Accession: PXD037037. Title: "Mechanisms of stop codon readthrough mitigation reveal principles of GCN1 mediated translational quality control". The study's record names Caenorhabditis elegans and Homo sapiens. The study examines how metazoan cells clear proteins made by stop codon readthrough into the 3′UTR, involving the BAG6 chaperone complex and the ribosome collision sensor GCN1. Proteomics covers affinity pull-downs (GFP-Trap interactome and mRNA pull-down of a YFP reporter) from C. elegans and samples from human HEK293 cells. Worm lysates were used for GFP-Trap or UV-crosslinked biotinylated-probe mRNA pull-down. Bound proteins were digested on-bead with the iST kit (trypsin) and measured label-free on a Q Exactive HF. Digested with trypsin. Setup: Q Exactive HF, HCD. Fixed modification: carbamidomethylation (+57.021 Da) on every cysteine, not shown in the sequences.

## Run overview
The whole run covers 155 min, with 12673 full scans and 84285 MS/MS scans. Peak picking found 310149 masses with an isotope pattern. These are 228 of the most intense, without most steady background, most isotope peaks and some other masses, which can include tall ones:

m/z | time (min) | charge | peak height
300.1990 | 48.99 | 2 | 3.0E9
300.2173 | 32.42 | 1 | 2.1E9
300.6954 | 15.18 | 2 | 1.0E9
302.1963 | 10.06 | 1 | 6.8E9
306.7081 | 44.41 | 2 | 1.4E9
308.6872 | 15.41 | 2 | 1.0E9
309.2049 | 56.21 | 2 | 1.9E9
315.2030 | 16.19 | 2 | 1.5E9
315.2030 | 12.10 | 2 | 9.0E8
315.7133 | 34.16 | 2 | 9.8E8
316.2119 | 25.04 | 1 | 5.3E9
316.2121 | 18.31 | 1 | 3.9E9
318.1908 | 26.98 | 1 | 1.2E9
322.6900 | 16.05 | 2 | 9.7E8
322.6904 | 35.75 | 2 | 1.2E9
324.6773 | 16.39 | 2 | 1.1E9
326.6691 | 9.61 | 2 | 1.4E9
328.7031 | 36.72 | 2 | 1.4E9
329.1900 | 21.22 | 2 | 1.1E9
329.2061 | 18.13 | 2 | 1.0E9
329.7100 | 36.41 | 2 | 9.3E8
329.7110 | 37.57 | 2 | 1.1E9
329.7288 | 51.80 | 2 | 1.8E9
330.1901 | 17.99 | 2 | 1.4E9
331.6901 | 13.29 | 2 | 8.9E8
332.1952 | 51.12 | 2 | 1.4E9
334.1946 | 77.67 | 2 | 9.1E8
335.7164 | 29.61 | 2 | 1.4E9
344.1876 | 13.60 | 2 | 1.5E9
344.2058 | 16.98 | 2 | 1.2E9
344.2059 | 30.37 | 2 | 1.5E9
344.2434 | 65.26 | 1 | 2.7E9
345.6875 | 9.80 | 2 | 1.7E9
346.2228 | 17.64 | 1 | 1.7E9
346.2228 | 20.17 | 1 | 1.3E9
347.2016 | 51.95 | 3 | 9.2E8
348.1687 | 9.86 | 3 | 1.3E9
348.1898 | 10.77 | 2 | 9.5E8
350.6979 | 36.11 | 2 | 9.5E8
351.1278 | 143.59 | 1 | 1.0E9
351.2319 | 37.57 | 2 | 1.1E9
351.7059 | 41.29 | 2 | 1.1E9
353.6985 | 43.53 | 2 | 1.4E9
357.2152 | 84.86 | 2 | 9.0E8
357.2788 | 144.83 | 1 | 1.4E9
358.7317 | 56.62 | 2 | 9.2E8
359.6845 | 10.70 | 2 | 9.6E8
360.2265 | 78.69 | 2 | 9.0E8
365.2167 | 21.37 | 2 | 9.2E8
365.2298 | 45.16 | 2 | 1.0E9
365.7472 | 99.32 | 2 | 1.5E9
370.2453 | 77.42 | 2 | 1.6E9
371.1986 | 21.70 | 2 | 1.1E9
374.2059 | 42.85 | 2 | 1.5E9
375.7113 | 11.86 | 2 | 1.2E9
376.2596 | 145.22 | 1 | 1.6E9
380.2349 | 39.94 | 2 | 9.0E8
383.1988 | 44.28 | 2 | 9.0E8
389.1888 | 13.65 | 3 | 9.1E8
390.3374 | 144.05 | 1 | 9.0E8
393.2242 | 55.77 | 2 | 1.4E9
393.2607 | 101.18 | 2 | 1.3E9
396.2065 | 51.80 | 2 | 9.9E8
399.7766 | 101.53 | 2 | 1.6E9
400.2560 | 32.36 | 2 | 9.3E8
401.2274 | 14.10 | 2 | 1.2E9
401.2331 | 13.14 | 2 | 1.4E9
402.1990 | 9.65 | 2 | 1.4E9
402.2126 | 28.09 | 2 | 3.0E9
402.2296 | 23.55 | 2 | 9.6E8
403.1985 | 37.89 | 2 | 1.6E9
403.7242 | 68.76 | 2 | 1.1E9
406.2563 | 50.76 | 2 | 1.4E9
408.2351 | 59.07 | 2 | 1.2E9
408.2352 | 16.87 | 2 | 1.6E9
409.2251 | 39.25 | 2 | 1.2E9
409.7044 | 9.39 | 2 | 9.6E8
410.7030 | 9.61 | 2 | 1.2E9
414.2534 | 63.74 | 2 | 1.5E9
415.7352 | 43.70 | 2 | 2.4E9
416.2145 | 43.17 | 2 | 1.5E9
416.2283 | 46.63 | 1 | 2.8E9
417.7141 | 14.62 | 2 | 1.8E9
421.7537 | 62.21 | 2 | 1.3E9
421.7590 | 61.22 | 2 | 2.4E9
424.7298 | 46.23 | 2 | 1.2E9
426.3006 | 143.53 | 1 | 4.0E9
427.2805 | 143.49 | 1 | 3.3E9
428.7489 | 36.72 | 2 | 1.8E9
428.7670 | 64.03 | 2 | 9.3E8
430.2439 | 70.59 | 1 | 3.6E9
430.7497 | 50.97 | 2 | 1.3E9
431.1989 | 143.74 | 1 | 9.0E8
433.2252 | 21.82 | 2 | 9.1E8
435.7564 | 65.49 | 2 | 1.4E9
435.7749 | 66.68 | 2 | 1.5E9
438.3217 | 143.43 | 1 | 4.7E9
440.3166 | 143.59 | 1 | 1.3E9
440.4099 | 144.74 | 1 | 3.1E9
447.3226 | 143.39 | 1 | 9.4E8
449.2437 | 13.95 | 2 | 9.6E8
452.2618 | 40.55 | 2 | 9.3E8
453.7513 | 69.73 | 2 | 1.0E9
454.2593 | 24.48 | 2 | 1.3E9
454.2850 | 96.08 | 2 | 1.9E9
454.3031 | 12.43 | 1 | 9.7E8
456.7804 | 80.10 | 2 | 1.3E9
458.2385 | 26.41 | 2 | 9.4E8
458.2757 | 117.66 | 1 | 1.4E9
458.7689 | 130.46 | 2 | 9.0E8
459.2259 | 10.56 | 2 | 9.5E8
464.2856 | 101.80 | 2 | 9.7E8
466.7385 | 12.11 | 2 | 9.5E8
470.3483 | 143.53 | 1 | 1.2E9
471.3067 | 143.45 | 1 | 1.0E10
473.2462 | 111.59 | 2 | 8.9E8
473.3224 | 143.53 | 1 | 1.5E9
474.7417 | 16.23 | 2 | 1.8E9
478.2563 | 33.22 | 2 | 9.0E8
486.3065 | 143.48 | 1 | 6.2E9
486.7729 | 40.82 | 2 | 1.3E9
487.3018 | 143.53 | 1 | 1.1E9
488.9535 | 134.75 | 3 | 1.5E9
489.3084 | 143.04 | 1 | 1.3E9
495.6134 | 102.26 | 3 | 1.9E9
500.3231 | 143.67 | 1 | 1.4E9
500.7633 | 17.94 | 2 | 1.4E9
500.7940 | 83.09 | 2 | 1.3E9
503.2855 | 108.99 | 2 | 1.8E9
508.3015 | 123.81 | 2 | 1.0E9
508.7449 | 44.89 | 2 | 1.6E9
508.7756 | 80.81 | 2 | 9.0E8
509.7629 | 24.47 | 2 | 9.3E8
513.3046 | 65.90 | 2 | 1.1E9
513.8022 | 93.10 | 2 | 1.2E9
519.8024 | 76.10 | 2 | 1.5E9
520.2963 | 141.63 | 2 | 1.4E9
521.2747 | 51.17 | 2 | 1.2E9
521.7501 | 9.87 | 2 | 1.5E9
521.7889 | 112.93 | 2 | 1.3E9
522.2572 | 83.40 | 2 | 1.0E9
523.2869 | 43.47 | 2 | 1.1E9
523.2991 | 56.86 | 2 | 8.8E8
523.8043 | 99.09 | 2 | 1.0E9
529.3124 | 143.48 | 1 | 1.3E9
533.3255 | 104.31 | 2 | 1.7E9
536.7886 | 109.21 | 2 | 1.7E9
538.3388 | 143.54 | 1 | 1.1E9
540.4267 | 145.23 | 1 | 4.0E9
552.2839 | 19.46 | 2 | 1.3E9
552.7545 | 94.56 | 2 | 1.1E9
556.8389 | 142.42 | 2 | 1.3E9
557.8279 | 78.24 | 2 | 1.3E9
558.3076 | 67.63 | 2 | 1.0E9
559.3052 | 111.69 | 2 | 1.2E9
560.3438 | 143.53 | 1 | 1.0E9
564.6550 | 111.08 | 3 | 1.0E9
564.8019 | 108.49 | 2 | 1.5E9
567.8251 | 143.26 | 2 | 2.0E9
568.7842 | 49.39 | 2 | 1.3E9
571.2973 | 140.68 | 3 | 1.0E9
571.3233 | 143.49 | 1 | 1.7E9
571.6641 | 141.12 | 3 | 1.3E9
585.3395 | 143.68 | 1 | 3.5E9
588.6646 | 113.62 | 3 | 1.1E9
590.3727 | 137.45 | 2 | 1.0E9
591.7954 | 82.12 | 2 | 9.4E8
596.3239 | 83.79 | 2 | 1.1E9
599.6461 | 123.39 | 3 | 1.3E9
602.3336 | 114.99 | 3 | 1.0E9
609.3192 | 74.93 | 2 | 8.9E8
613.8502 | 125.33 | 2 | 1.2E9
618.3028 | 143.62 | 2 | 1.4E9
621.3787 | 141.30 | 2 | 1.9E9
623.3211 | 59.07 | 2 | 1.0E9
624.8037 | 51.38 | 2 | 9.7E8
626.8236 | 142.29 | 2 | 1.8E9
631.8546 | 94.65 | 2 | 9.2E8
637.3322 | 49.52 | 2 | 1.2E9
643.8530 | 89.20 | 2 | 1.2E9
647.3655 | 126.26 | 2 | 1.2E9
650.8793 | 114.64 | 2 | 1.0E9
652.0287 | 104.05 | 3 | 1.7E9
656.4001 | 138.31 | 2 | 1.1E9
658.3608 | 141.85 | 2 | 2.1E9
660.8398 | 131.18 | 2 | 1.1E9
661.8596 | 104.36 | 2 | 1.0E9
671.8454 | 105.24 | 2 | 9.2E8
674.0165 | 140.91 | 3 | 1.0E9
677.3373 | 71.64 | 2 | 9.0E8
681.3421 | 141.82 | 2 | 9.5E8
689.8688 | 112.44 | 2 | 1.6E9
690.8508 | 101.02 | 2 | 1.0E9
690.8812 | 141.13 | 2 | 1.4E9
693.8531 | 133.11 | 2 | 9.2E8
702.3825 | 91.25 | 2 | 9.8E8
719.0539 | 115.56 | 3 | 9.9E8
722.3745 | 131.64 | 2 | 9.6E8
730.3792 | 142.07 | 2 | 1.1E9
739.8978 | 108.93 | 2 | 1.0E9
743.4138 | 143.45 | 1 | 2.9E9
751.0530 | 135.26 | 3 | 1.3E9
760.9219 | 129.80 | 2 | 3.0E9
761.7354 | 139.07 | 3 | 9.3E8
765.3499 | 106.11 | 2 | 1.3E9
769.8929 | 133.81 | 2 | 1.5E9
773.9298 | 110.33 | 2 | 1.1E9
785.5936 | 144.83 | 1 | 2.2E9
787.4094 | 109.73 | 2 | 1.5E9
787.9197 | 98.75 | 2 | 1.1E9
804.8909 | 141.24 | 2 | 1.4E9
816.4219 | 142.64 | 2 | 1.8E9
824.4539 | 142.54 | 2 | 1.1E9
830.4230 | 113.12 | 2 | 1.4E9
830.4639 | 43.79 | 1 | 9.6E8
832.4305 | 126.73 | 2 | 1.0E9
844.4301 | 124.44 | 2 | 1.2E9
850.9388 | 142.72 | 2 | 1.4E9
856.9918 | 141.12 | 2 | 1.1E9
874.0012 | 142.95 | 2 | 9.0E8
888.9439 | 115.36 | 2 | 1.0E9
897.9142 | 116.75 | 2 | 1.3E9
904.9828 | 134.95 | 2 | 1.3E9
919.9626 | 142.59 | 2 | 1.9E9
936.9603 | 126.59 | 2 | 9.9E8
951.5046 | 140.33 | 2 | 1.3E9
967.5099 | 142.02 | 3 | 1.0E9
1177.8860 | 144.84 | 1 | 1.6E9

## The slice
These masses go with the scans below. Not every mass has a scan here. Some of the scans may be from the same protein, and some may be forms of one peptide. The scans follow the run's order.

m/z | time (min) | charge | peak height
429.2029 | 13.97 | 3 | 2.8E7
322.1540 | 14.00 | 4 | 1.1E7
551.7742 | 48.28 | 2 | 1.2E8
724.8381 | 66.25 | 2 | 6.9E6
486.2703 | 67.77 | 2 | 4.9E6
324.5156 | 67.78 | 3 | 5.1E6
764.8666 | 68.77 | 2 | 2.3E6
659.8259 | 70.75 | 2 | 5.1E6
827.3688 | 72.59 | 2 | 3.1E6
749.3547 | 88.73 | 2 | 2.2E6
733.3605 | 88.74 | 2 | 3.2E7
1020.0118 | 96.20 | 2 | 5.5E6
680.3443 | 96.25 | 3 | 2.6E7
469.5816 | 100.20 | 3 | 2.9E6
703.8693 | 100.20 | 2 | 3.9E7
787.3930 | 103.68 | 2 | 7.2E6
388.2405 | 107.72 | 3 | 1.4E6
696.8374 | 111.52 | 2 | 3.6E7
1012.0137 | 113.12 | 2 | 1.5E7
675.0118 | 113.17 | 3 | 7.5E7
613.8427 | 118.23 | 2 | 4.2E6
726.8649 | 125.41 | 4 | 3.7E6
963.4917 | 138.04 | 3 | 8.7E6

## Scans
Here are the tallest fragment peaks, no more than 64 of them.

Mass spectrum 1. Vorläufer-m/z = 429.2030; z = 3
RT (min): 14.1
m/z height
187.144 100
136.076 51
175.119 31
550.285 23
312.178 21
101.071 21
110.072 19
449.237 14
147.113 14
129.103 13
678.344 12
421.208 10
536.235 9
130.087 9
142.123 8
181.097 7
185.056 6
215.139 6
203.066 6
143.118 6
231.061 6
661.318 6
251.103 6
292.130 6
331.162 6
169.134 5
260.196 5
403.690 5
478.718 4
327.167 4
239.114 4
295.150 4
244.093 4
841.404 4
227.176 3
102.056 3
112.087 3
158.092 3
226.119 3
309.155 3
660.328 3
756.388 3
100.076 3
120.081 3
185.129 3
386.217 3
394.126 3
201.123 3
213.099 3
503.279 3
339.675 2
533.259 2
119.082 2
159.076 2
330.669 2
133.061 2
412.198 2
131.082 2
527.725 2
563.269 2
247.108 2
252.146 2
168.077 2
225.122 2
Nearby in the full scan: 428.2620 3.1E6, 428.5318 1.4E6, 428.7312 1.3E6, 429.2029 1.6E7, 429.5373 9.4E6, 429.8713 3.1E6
Assignment: TIDDYQTHHR (0.99)
Protein: GOLD domain-containing protein (tmed-3, O44738)
Assignments: 101.071 (imm. Q), 110.072 (imm. H), 112.087 (imm. R-NH3), 136.076 (imm. Y), 158.092 (y1-NH3), 175.119 (y1), 187.144 (a2), 203.066 (int. DD-CO), 215.139 (b2), 225.122 (y3^2), 231.061 (int. DD), 239.114 (int. TH), 292.130 (int. YQ), 295.150 (y2-NH3), 312.178 (y2), 330.669 (y5-H2O^2), 331.162 (y5-NH3^2), 339.675 (y5^2), 394.126 (int. DDY), 412.198 (y6-H2O^2), 421.208 (y6^2), 449.237 (y3), 478.718 (y7^2), 527.725 (y8-NH3^2), 533.259 (y4-NH3), 536.235 (y8^2), 550.285 (y4), 660.328 (y5-H2O), 661.318 (y5-NH3), 678.344 (y5), 841.404 (y6)

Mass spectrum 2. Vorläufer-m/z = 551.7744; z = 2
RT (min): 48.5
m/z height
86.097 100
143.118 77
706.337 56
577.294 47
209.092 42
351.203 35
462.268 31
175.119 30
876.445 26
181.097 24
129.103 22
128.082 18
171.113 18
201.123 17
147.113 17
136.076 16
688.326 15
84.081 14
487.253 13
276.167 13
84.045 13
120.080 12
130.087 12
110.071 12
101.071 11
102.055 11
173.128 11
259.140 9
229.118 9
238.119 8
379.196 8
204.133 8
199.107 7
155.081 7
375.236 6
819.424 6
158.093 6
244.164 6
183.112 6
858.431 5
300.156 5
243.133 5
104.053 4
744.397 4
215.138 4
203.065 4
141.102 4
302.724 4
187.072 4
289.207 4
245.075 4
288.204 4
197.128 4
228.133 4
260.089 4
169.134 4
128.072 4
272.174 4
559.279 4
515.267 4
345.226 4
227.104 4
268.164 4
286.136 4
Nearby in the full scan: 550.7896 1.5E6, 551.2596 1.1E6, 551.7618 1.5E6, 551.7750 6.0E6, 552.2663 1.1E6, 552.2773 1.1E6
Assignment: EPGLEDSVTR (0.99)
Protein: Complex I-B14.7 (nduf-11, Q17512)
Assignments: 84.045 (imm. E-H2O), 86.097 (imm. L/I), 102.055 (a1), 143.118 (int. GL-CO), 155.081 (int. PG), 158.093 (y1-NH3), 171.113 (int. GL), 173.128 (int. VT-CO), 175.119 (y1), 183.112 (int. VT-H2O), 199.107 (a2), 201.123 (int. VT), 203.065 (int. DS), 209.092 (b2-H2O), 215.138 (int. LE-CO), 227.104 (b2), 243.133 (int. LE), 245.075 (int. ED), 259.140 (y2-NH3), 268.164 (int. PGL), 276.167 (y2), 300.156 (int. GLE), 375.236 (y3), 379.196 (b4-H2O), 462.268 (y4), 487.253 (y9^2), 577.294 (y5), 688.326 (y6-H2O), 706.337 (y6), 819.424 (y7), 858.431 (y8-H2O), 876.445 (y8)

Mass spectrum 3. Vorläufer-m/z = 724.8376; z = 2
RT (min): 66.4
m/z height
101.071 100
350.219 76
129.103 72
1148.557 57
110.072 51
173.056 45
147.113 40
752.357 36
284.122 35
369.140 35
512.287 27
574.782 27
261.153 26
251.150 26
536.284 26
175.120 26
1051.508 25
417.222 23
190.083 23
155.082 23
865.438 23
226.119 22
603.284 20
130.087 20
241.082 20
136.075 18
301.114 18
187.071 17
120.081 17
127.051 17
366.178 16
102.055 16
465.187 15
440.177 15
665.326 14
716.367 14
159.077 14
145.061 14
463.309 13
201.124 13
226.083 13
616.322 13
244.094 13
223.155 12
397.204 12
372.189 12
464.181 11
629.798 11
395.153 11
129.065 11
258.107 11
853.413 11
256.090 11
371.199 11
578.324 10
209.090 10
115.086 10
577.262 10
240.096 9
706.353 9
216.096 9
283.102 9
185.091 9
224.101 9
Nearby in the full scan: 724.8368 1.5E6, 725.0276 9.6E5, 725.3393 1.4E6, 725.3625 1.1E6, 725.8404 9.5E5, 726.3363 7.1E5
Assignment: GDQPGELSEFQNK (0.99)
Protein: Complex I-B14.7 (nduf-11, Q17512)
Assignments: 101.071 (imm. Q), 102.055 (imm. E), 120.081 (imm. F), 129.103 (y1-H2O), 130.087 (y1-NH3), 145.061 (a2), 147.113 (y1), 173.056 (b2), 261.153 (y2), 283.102 (b3-H2O), 284.122 (int. PGE), 301.114 (b3), 372.189 (y3-NH3), 536.284 (y4), 574.782 (y10^2), 665.326 (y5), 752.357 (y6), 865.438 (y7), 1051.508 (y9), 1148.557 (y10)

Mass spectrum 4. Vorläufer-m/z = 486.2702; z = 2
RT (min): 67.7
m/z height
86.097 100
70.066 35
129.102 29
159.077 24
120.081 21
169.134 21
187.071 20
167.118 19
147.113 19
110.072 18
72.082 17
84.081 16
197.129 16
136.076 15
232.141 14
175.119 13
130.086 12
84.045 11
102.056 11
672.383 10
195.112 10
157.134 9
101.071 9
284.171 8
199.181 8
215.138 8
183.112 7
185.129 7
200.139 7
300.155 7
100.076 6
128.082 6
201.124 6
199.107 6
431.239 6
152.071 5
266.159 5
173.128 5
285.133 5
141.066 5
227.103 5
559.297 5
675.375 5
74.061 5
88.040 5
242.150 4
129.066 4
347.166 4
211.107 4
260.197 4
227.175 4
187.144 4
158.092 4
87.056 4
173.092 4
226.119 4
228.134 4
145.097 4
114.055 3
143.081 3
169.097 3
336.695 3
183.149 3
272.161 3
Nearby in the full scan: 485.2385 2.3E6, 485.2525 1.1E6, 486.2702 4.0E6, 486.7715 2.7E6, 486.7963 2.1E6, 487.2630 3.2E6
Assignment: DALLQFHK (0.99)
Protein: Insulin-degrading enzyme (CELE_F44E7.4, O16249)
Assignments: 84.045 (imm. Q-NH3), 84.081 (imm. K-NH3), 86.097 (imm. L/I), 88.040 (a1), 101.071 (imm. Q), 110.072 (imm. H), 120.081 (imm. F), 129.102 (y1-H2O), 130.086 (y1-NH3), 147.113 (y1), 159.077 (a2), 187.071 (b2), 266.159 (y2-H2O), 272.161 (a3), 284.171 (y2), 300.155 (b3), 336.695 (y5^2), 431.239 (y3), 559.297 (y4), 672.383 (y5)

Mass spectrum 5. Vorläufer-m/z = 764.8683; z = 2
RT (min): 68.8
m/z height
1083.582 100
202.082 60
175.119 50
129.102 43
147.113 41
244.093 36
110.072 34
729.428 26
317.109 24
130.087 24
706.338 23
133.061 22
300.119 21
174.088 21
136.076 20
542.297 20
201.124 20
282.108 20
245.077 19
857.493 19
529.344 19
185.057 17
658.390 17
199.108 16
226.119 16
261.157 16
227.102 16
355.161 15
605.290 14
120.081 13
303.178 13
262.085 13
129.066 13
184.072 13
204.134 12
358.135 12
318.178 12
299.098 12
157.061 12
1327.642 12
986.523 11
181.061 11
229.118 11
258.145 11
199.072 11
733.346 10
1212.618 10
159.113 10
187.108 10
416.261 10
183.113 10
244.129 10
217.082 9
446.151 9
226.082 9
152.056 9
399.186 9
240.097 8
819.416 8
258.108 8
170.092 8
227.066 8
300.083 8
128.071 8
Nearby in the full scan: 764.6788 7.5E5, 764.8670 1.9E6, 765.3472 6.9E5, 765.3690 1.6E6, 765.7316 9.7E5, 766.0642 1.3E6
Assignment: NSDEPEQAELLQR (0.99)
Protein: Phospholipid/glycerol acyltransferase domain-containing protein (CELE_Y38C1AA.1, H2KZW7)
Assignments: 174.088 (a2), 175.119 (y1), 184.072 (b2-H2O), 185.057 (b2-NH3), 199.108 (int. EP-CO), 202.082 (b2), 217.082 (int. DE-CO), 227.066 (int. DE-H2O), 227.102 (int. EP), 240.097 (int. EQ-H2O), 245.077 (int. DE), 258.108 (int. EQ), 299.098 (b3-H2O), 300.083 (b3-NH3), 303.178 (y2), 317.109 (b3), 355.161 (int. PEQ), 416.261 (y3), 446.151 (b4), 529.344 (y4), 542.297 (y9^2), 658.390 (y5), 729.428 (y6), 857.493 (y7), 986.523 (y8), 1083.582 (y9), 1212.618 (y10), 1327.642 (y11)

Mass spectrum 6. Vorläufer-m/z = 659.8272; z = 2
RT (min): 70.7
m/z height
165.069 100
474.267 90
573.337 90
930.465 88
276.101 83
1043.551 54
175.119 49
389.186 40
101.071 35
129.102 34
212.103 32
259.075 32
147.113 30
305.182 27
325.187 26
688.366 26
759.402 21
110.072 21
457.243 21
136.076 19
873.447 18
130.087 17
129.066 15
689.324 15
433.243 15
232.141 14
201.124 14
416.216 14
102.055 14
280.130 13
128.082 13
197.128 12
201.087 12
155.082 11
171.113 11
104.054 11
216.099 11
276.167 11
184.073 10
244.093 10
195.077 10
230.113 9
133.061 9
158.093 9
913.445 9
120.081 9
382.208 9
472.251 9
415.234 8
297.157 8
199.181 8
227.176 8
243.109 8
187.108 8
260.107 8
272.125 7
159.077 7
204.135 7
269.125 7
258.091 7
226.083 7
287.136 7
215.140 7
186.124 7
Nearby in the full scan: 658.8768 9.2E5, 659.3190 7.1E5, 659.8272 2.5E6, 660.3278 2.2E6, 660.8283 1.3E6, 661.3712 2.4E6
Assignment: M(ox)QLGNADVPTTR (0.99)
Protein: Complex I-B14.7 (nduf-11, Q17512)
Assignments: 101.071 (imm. Q), 104.054 (imm. M), 158.093 (y1-NH3), 171.113 (int. LG), 175.119 (y1), 197.128 (int. VP), 212.103 (b2-CH4SO), 243.109 (int. GNA), 258.091 (b2-H2O), 259.075 (b2-NH3), 276.101 (b2), 276.167 (y2), 325.187 (b3-CH4SO), 382.208 (b4-CH4SO), 389.186 (b3), 457.243 (y4-NH3), 474.267 (y4), 573.337 (y5), 688.366 (y6), 759.402 (y7), 873.447 (y8), 913.445 (y9-NH3), 930.465 (y9), 1043.551 (y10)

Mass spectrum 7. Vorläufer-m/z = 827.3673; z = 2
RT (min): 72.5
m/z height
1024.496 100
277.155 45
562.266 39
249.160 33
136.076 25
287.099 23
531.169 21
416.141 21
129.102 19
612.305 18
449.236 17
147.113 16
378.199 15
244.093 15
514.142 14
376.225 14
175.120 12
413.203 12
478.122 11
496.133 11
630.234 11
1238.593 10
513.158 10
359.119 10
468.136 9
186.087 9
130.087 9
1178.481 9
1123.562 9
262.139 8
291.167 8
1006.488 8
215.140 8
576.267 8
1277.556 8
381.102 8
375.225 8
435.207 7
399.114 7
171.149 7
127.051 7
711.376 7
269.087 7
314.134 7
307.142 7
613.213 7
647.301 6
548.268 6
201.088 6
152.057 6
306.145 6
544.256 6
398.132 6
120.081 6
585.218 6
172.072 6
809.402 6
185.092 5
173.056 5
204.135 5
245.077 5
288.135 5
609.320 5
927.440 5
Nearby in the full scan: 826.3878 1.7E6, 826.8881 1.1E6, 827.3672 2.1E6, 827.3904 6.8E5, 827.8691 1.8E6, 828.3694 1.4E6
Assignment: N(deam)GNEDVPSEVYASSGK (0.65); NGN(deam)EDVPSEVYASSGK (0.35)
These differ only in where the modification sits.
Protein: Conserved regulator of innate immunity protein 3 (cri-3, Q21018)
Assignments under the best match: 129.102 (y1-H2O), 130.087 (y1-NH3), 136.076 (imm. Y), 147.113 (y1), 172.072 (int. GN), 173.056 (b2), 185.092 (int. PS), 204.135 (y2), 244.093 (int. NE), 245.077 (int. ED), 269.087 (b3-H2O), 287.099 (b3), 291.167 (y3), 314.134 (int. PSE), 359.119 (int. NED), 378.199 (y4), 398.132 (b4-H2O), 399.114 (b4-NH3), 413.203 (int. VPSE), 416.141 (b4), 449.236 (y5), 513.158 (b5-H2O), 514.142 (b5-NH3), 531.169 (b5), 576.267 (int. PSEVY), 612.305 (y6), 613.213 (b6-NH3), 630.234 (b6), 647.301 (int. PSEVYA), 927.440 (y9), 1006.488 (y10-H2O), 1024.496 (y10), 1123.562 (y11), 1238.593 (y12)

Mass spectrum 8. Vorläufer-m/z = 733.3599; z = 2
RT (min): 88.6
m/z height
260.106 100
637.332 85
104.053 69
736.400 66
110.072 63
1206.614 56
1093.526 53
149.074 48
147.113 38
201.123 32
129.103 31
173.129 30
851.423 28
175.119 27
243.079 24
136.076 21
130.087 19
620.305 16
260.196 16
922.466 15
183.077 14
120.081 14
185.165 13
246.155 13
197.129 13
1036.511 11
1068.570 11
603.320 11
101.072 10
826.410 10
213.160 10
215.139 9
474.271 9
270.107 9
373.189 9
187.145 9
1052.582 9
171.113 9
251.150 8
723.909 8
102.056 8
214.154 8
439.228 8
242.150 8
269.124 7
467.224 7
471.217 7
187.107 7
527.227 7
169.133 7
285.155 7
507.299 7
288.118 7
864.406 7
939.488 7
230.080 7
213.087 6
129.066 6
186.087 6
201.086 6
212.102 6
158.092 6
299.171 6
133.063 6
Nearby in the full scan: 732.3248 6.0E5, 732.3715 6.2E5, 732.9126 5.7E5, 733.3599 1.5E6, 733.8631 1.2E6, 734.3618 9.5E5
Assignment: MQLGNADVPTTRY (0.99)
Protein: Complex I-B14.7 (nduf-11, Q17512)
Assignments: 101.072 (imm. Q), 104.053 (imm. M), 136.076 (imm. Y), 158.092 (int. NA-CO), 169.133 (int. VP-CO), 171.113 (int. LG), 186.087 (int. NA), 197.129 (int. VP), 214.154 (int. QL-CO), 242.150 (int. QL), 243.079 (b2-NH3), 260.106 (b2), 285.155 (int. LGN), 299.171 (int. QLG), 373.189 (b3), 439.228 (y3), 527.227 (b5-NH3), 620.305 (y5-NH3), 637.332 (y5), 736.400 (y6), 851.423 (y7), 922.466 (y8), 1036.511 (y9), 1093.526 (y10), 1206.614 (y11)

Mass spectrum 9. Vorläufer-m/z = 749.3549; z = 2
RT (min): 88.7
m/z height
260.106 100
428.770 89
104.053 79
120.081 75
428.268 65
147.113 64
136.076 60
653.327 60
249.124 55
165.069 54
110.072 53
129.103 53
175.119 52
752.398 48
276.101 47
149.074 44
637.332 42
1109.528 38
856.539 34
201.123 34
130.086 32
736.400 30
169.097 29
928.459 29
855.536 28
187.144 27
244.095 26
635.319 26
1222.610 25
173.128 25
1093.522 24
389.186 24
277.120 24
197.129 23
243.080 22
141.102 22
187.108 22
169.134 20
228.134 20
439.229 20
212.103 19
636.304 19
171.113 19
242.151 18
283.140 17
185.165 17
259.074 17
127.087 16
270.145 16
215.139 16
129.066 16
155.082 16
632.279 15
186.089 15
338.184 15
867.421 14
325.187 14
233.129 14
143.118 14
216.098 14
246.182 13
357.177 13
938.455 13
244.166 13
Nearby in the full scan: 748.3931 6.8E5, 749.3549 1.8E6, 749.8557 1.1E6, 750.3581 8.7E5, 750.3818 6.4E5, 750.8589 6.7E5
Compared with scan 6, this peptide measures about 179.06 Da heavier. Shared peaks include scan 6's b2 and b3. Shifted by that mass: that scan's y4 to 653.327 (y5 here), y5 to 752.398 (y6 here), y6 to 867.421 (y7 here), y7 to 938.455 (y8 here), y9 to 1109.528 (y10 here).
Assignment: M(ox)QLGNADVP(ox)TTRY (0.75)
Protein: Complex I-B14.7 (nduf-11, Q17512), if the peptide is right
Assignments: 104.053 (imm. M), 136.076 (imm. Y), 212.103 (b2-CH4SO), 259.074 (b2-NH3), 276.101 (b2), 325.187 (b3-CH4SO), 338.184 (y2), 389.186 (b3), 439.229 (y3), 635.319 (y5-H2O), 636.304 (y5-NH3), 653.327 (y5), 752.398 (y6), 867.421 (y7), 938.455 (y8), 1109.528 (y10), 1222.610 (y11)

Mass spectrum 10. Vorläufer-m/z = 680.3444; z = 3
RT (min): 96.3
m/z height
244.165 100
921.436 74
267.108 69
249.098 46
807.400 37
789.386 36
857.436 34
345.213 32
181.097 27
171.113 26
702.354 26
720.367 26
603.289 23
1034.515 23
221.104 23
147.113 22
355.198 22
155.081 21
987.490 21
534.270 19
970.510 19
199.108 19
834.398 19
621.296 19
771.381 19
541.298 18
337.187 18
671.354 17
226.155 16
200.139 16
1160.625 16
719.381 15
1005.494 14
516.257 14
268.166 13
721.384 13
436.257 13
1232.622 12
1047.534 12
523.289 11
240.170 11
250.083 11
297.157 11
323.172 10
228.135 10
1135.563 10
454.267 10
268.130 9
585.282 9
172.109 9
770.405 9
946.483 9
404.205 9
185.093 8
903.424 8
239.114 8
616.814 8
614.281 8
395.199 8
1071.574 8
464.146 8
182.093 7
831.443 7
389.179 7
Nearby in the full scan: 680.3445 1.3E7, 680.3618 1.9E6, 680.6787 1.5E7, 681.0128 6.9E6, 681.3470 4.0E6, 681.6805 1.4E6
Assignment: EHPGLSVSPTLSDNM(ox)LTPK (0.99)
Protein: Complex I-B14.7 (nduf-11, Q17512)
Assignments: 147.113 (y1), 155.081 (int. PG), 171.113 (int. GL), 181.097 (int. PT-H2O), 185.093 (int. SP), 199.108 (int. PT), 226.155 (y2-H2O), 239.114 (a2), 244.165 (y2), 249.098 (b2-H2O), 267.108 (b2), 268.166 (int. PGL), 345.213 (y3), 355.198 (int. PGLS), 395.199 (b8-H2O^2), 404.205 (b8^2), 454.267 (int. PGLSV), 464.146 (int. SDNM(ox)), 516.257 (b5-H2O), 534.270 (b5), 541.298 (int. PGLSVS), 603.289 (b6-H2O), 616.814 (y11^2), 621.296 (b6), 702.354 (b7-H2O), 719.381 (y6), 720.367 (b7), 770.405 (y7-CH4SO), 789.386 (b8-H2O), 807.400 (b8), 834.398 (y7), 857.436 (y8-CH4SO), 903.424 (y8-H2O), 921.436 (y8), 946.483 (y18-H2O^2), 987.490 (b10-H2O), 1005.494 (b10), 1034.515 (y9), 1071.574 (y10-CH4SO), 1135.563 (y10), 1232.622 (y11)

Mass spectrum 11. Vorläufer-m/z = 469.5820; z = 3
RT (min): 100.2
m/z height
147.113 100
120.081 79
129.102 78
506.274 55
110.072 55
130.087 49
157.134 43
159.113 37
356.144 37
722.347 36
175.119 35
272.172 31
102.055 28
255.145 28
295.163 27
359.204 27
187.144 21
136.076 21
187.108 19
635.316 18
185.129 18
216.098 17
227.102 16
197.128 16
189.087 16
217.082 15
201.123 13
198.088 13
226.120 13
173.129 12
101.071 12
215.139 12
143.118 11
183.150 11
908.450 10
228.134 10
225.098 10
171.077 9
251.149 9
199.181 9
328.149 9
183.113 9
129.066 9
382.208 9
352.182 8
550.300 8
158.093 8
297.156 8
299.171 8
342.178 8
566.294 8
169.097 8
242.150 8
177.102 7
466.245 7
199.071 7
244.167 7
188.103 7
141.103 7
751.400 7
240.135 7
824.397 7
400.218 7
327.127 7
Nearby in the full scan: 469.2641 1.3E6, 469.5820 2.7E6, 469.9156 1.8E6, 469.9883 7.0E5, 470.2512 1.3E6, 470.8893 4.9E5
Assignment: ALNTVSVSEFSPR (0.99)
Protein: Complex I-B14.7 (nduf-11, Q17512)
Assignments: 102.055 (imm. E), 120.081 (imm. F), 157.134 (a2), 158.093 (y1-NH3), 175.119 (y1), 185.129 (b2), 255.145 (y2-NH3), 272.172 (y2), 299.171 (b3), 342.178 (y3-NH3), 359.204 (y3), 382.208 (b4-H2O), 400.218 (b4), 506.274 (y4), 635.316 (y5), 722.347 (y6), 908.450 (y8)

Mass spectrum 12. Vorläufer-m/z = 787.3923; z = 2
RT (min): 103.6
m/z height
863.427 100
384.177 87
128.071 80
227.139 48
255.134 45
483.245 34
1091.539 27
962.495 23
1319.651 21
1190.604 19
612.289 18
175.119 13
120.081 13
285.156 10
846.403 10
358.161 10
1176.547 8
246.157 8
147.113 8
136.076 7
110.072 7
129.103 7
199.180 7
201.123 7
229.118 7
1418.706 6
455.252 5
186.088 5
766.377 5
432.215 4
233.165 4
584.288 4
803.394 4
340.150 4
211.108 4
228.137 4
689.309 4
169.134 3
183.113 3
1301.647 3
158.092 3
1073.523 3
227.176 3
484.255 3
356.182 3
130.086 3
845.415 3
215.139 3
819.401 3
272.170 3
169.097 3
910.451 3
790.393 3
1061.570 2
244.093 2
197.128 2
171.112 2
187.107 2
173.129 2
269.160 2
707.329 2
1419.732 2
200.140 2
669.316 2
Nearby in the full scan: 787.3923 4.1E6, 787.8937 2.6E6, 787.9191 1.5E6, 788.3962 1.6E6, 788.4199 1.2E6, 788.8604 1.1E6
Assignment: no reliable match

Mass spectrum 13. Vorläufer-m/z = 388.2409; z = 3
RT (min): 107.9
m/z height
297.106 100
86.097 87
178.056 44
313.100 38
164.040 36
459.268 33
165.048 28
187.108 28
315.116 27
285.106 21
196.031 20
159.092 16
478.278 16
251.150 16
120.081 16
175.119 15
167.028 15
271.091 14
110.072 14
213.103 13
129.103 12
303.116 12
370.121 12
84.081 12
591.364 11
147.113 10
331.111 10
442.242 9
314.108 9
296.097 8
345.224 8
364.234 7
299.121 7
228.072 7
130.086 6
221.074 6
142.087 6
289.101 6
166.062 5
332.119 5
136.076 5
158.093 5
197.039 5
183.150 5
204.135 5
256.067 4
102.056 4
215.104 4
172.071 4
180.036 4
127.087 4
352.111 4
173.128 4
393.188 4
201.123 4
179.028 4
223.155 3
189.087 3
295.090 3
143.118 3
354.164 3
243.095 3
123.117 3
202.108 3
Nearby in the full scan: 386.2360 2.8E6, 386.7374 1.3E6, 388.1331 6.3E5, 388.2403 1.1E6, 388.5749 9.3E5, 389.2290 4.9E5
Assignment: IHINLLNGIR (0.95)
Protein: SCP domain-containing protein (CELE_Y105C5B.18, Q9NAM3)
Assignments: 86.097 (imm. L/I), 110.072 (imm. H), 158.093 (y1-NH3), 175.119 (y1), 223.155 (a2), 251.150 (b2), 345.224 (y3), 364.234 (b3), 442.242 (y4-NH3), 459.268 (y4), 478.278 (b4), 591.364 (b5)

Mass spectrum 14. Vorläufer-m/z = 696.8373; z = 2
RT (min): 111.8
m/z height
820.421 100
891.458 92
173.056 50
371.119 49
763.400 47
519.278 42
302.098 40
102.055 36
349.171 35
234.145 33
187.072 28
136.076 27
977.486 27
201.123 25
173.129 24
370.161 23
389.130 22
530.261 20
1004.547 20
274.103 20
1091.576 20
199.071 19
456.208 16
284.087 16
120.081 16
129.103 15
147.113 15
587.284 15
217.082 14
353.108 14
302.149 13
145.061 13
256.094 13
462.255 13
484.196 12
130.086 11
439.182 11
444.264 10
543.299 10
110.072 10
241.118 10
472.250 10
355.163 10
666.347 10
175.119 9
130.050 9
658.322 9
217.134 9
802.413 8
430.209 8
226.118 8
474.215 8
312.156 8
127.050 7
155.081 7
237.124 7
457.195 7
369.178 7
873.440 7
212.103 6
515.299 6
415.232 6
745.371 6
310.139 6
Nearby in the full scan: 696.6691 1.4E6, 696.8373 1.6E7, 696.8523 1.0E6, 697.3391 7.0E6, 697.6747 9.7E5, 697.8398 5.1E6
Assignment: DGESLAGPFGLDSK (0.99)
Protein: Complex I-B14.7 (nduf-11, Q17512)
Assignments: 102.055 (imm. E), 120.081 (imm. F), 129.103 (y1-H2O), 130.086 (y1-NH3), 145.061 (a2), 147.113 (y1), 155.081 (int. GP), 173.056 (b2), 173.129 (int. SL-CO), 187.072 (int. GE), 199.071 (int. ES-H2O), 201.123 (int. SL), 217.082 (int. ES), 226.118 (int. AGP), 234.145 (y2), 274.103 (a3), 284.087 (b3-H2O), 302.098 (b3), 302.149 (int. GPF), 349.171 (y3), 371.119 (b4-H2O), 389.130 (b4), 415.232 (int. PFGL), 462.255 (y4), 519.278 (y5), 530.261 (int. PFGLD), 666.347 (y6), 763.400 (y7), 802.413 (y8-H2O), 820.421 (y8), 873.440 (y9-H2O), 891.458 (y9), 1004.547 (y10), 1091.576 (y11)

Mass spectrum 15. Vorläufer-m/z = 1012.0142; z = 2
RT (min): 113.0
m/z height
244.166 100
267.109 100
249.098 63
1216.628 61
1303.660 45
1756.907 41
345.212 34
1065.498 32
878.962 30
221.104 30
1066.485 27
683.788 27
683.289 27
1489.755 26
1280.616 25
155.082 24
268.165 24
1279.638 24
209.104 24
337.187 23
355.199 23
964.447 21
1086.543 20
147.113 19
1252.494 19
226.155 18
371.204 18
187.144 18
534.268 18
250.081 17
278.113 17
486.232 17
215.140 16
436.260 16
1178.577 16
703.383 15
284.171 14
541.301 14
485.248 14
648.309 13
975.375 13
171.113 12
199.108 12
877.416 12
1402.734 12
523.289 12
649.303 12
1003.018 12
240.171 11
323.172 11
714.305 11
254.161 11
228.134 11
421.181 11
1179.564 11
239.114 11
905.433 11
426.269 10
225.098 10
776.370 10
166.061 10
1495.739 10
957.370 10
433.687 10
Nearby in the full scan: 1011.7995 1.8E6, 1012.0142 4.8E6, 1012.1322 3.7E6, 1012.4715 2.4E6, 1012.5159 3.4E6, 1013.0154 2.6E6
Compared with scan 10, this peptide measures about 16.00 Da lighter. The peaks in common include that scan's b2, b5, y1, y2 and y3. Shifted by that mass: scan 10's y6 to 703.383, y8 to 905.433, y11 to 1216.628.
Assignment: EHPGLSVSPTLSDNMLTPK (0.99)
Protein: Complex I-B14.7 (nduf-11, Q17512)
Assignments: 147.113 (y1), 155.082 (int. PG), 171.113 (int. GL), 187.144 (int. TL-CO), 199.108 (int. PT), 215.140 (int. TL), 226.155 (y2-H2O), 239.114 (a2), 244.166 (y2), 249.098 (b2-H2O), 267.109 (b2), 268.165 (int. PGL), 345.212 (y3), 355.199 (int. PGLS), 421.181 (b4), 534.268 (b5), 541.301 (int. PGLSVS), 703.383 (y6), 878.962 (y17^2), 905.433 (y8), 1003.018 (parent-H2O^2), 1216.628 (y11), 1303.660 (y12), 1402.734 (y13), 1489.755 (y14), 1756.907 (y17)

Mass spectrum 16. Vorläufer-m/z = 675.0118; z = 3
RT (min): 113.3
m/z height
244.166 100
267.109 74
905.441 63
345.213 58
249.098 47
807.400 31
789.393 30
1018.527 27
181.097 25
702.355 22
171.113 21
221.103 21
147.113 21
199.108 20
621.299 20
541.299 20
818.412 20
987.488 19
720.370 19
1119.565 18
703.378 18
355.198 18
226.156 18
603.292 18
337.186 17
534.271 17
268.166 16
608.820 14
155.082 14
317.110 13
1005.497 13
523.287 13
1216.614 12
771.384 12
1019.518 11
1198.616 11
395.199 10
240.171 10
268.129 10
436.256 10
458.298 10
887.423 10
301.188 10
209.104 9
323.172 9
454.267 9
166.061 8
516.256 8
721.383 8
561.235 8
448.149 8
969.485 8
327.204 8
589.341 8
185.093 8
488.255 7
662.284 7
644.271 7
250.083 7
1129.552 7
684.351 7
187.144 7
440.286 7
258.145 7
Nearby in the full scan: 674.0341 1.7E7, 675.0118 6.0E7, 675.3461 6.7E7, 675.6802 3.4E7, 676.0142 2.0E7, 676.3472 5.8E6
The same neutral mass as scan 15, at another charge and at about the same time. Shared peaks include scan 15's b2, b5, y1, y2, y3, y6, y8 and y11.
Assignment: EHPGLSVSPTLSDNMLTPK (0.99)
Protein: Complex I-B14.7 (nduf-11, Q17512)
Assignments: 147.113 (y1), 155.082 (int. PG), 171.113 (int. GL), 181.097 (int. PT-H2O), 185.093 (int. SP), 199.108 (int. PT), 226.156 (y2-H2O), 244.166 (y2), 249.098 (b2-H2O), 258.145 (int. GLS), 267.109 (b2), 268.166 (int. PGL), 317.110 (int. SDN), 327.204 (y3-H2O), 345.213 (y3), 355.198 (int. PGLS), 395.199 (b8-H2O^2), 440.286 (y4-H2O), 448.149 (int. SDNM), 454.267 (int. PGLSV), 458.298 (y4), 516.256 (b5-H2O), 534.271 (b5), 541.299 (int. PGLSVS), 589.341 (y5), 603.292 (b6-H2O), 608.820 (y11^2), 621.299 (b6), 702.355 (b7-H2O), 703.378 (y6), 720.370 (b7), 789.393 (b8-H2O), 807.400 (b8), 818.412 (y7), 887.423 (y8-H2O), 905.441 (y8), 987.488 (b10-H2O), 1005.497 (b10), 1018.527 (y9), 1119.565 (y10), 1198.616 (y11-H2O), 1216.614 (y11)

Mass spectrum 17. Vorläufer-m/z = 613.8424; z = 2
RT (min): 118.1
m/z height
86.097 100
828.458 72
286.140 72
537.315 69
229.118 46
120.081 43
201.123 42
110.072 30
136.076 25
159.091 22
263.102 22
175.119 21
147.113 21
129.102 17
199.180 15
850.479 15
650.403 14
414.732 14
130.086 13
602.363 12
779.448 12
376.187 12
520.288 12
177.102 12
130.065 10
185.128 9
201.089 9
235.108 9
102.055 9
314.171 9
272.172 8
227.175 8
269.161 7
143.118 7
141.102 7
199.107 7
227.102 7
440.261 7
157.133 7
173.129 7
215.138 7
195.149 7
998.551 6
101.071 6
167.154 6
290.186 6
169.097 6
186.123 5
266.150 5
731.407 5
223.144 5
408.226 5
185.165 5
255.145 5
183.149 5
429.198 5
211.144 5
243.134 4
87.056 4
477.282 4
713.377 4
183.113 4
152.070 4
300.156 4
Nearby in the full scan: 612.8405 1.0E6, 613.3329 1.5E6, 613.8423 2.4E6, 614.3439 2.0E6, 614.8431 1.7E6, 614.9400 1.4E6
Assignment: DLGLPESIVQR (0.99)
Protein: Probable GMP synthase [glutamine-hydrolyzing] (gmps-1, Q09580)
Assignments: 86.097 (imm. L/I), 101.071 (imm. Q), 102.055 (imm. E), 175.119 (y1), 201.123 (a2), 229.118 (b2), 286.140 (b3), 414.732 (y7^2), 602.363 (y5), 731.407 (y6), 828.458 (y7)

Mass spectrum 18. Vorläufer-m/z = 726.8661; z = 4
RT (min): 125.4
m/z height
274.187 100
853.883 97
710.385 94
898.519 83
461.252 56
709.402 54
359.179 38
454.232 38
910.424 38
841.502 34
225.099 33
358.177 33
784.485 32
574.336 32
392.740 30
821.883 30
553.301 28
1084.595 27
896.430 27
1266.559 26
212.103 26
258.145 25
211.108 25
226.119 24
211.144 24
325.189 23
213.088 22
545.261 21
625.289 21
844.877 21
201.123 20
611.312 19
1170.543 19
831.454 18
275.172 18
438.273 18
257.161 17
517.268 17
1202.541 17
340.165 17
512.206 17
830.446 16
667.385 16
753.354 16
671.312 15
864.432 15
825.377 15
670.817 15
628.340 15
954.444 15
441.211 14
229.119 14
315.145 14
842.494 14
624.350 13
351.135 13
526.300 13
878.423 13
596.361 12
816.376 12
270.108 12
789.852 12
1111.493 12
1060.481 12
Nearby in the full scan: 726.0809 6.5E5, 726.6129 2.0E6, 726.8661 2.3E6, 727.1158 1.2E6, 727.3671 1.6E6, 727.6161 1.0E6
Assignment: HSETGLQGM(ox)TAHPQSAGIWGGPLLWQK isolated at M+1 (0.95)
Protein: Complex I-B14.7 (nduf-11, Q17512)
Assignments: 212.103 (int. GGP), 225.099 (b2), 257.161 (y2-H2O), 258.145 (y2-NH3), 275.172 (y2), 325.189 (int. GGPL), 392.740 (y6^2), 441.211 (int. PQSAG), 461.252 (y3), 512.206 (b5), 574.336 (y4), 625.289 (b6), 753.354 (b7), 789.852 (b15^2), 825.377 (b16^2), 841.502 (y7), 844.877 (b17-H2O^2), 853.883 (b17^2), 898.519 (y8), 910.424 (b18^2), 1060.481 (b21^2), 1084.595 (y9), 1111.493 (b11-H2O), 1266.559 (b12)

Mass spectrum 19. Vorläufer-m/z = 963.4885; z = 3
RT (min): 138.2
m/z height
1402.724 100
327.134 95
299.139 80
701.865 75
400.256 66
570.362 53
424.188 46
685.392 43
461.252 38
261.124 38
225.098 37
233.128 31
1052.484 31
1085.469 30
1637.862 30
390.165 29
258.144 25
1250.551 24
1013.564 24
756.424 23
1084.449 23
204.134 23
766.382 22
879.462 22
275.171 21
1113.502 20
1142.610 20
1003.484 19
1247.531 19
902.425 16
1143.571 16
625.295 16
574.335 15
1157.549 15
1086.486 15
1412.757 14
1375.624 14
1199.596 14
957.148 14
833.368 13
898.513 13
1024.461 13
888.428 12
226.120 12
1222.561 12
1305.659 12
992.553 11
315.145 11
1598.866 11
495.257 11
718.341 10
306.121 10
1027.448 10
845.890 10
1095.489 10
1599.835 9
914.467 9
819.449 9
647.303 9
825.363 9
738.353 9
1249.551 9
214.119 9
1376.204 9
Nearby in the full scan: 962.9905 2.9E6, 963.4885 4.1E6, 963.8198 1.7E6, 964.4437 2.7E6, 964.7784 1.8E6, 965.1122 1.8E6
Assignment: HSETGLQGMTAHPQSAGIWGGPLLWQK isolated at M+1 (0.90)
Protein: Complex I-B14.7 (nduf-11, Q17512)
Assignments: 225.098 (b2), 258.144 (y2-NH3), 275.171 (y2), 461.252 (y3), 574.335 (y4), 625.295 (b6), 819.449 (y15^2), 845.890 (b17^2), 879.462 (y16-NH3^2), 898.513 (y8), 902.425 (b18^2), 957.148 (parent-H2O^3), 1024.461 (b10-H2O), 1052.484 (b21^2), 1095.489 (b11-H2O), 1113.502 (b11), 1157.549 (b23^2), 1222.561 (a12), 1250.551 (b12), 1412.757 (y13), 1637.862 (y15)

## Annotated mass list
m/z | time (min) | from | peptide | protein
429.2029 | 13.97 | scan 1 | TIDDYQTHHR | tmed-3
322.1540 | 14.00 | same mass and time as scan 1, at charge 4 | TIDDYQTHHR | tmed-3
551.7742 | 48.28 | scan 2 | EPGLEDSVTR | nduf-11
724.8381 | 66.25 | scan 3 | GDQPGELSEFQNK | nduf-11
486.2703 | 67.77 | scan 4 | DALLQFHK | Insulin-degrading enzyme (O16249)
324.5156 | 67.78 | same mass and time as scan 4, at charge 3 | DALLQFHK | Insulin-degrading enzyme (O16249)
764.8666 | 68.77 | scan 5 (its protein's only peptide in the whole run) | NSDEPEQAELLQR | Phospholipid/glycerol acyltransferase domain-containing protein (H2KZW7) (rests on one peptide)
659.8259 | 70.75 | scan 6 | M(ox)QLGNADVPTTR | nduf-11
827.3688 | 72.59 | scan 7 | N(deam)GNEDVPSEVYASSGK (site uncertain) | cri-3
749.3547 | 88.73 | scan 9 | M(ox)QLGNADVP(ox)TTRY (uncertain) | nduf-11, if the peptide is right
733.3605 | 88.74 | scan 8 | MQLGNADVPTTRY | nduf-11
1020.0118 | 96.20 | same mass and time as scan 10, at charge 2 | EHPGLSVSPTLSDNM(ox)LTPK | nduf-11
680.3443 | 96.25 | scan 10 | EHPGLSVSPTLSDNM(ox)LTPK | nduf-11
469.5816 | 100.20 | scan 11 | ALNTVSVSEFSPR | nduf-11
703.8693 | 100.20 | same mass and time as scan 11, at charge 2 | ALNTVSVSEFSPR | nduf-11
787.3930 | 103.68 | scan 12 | unlabelled | -
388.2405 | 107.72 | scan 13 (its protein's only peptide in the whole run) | IHINLLNGIR | SCP domain-containing protein (Q9NAM3) (rests on one peptide)
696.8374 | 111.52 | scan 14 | DGESLAGPFGLDSK | nduf-11
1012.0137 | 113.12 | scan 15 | EHPGLSVSPTLSDNMLTPK | nduf-11
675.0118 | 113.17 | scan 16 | EHPGLSVSPTLSDNMLTPK | nduf-11
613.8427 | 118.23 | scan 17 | DLGLPESIVQR | gmps-1
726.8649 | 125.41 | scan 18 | HSETGLQGM(ox)TAHPQSAGIWGGPLLWQK isolated at M+1 | nduf-11
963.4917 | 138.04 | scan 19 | HSETGLQGMTAHPQSAGIWGGPLLWQK isolated at M+1 | nduf-11

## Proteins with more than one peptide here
- Scans 2, 3, 6, 8, 10, 11, 14, 15, 16, 18 and 19: 8 peptides of Complex I-B14.7 (nduf-11, Q17512). These scans cover residues 37-46, 71-84, 93-105, 125-143, 197-209 and 288-327 of its 327 residues. Scan 9 may belong here too.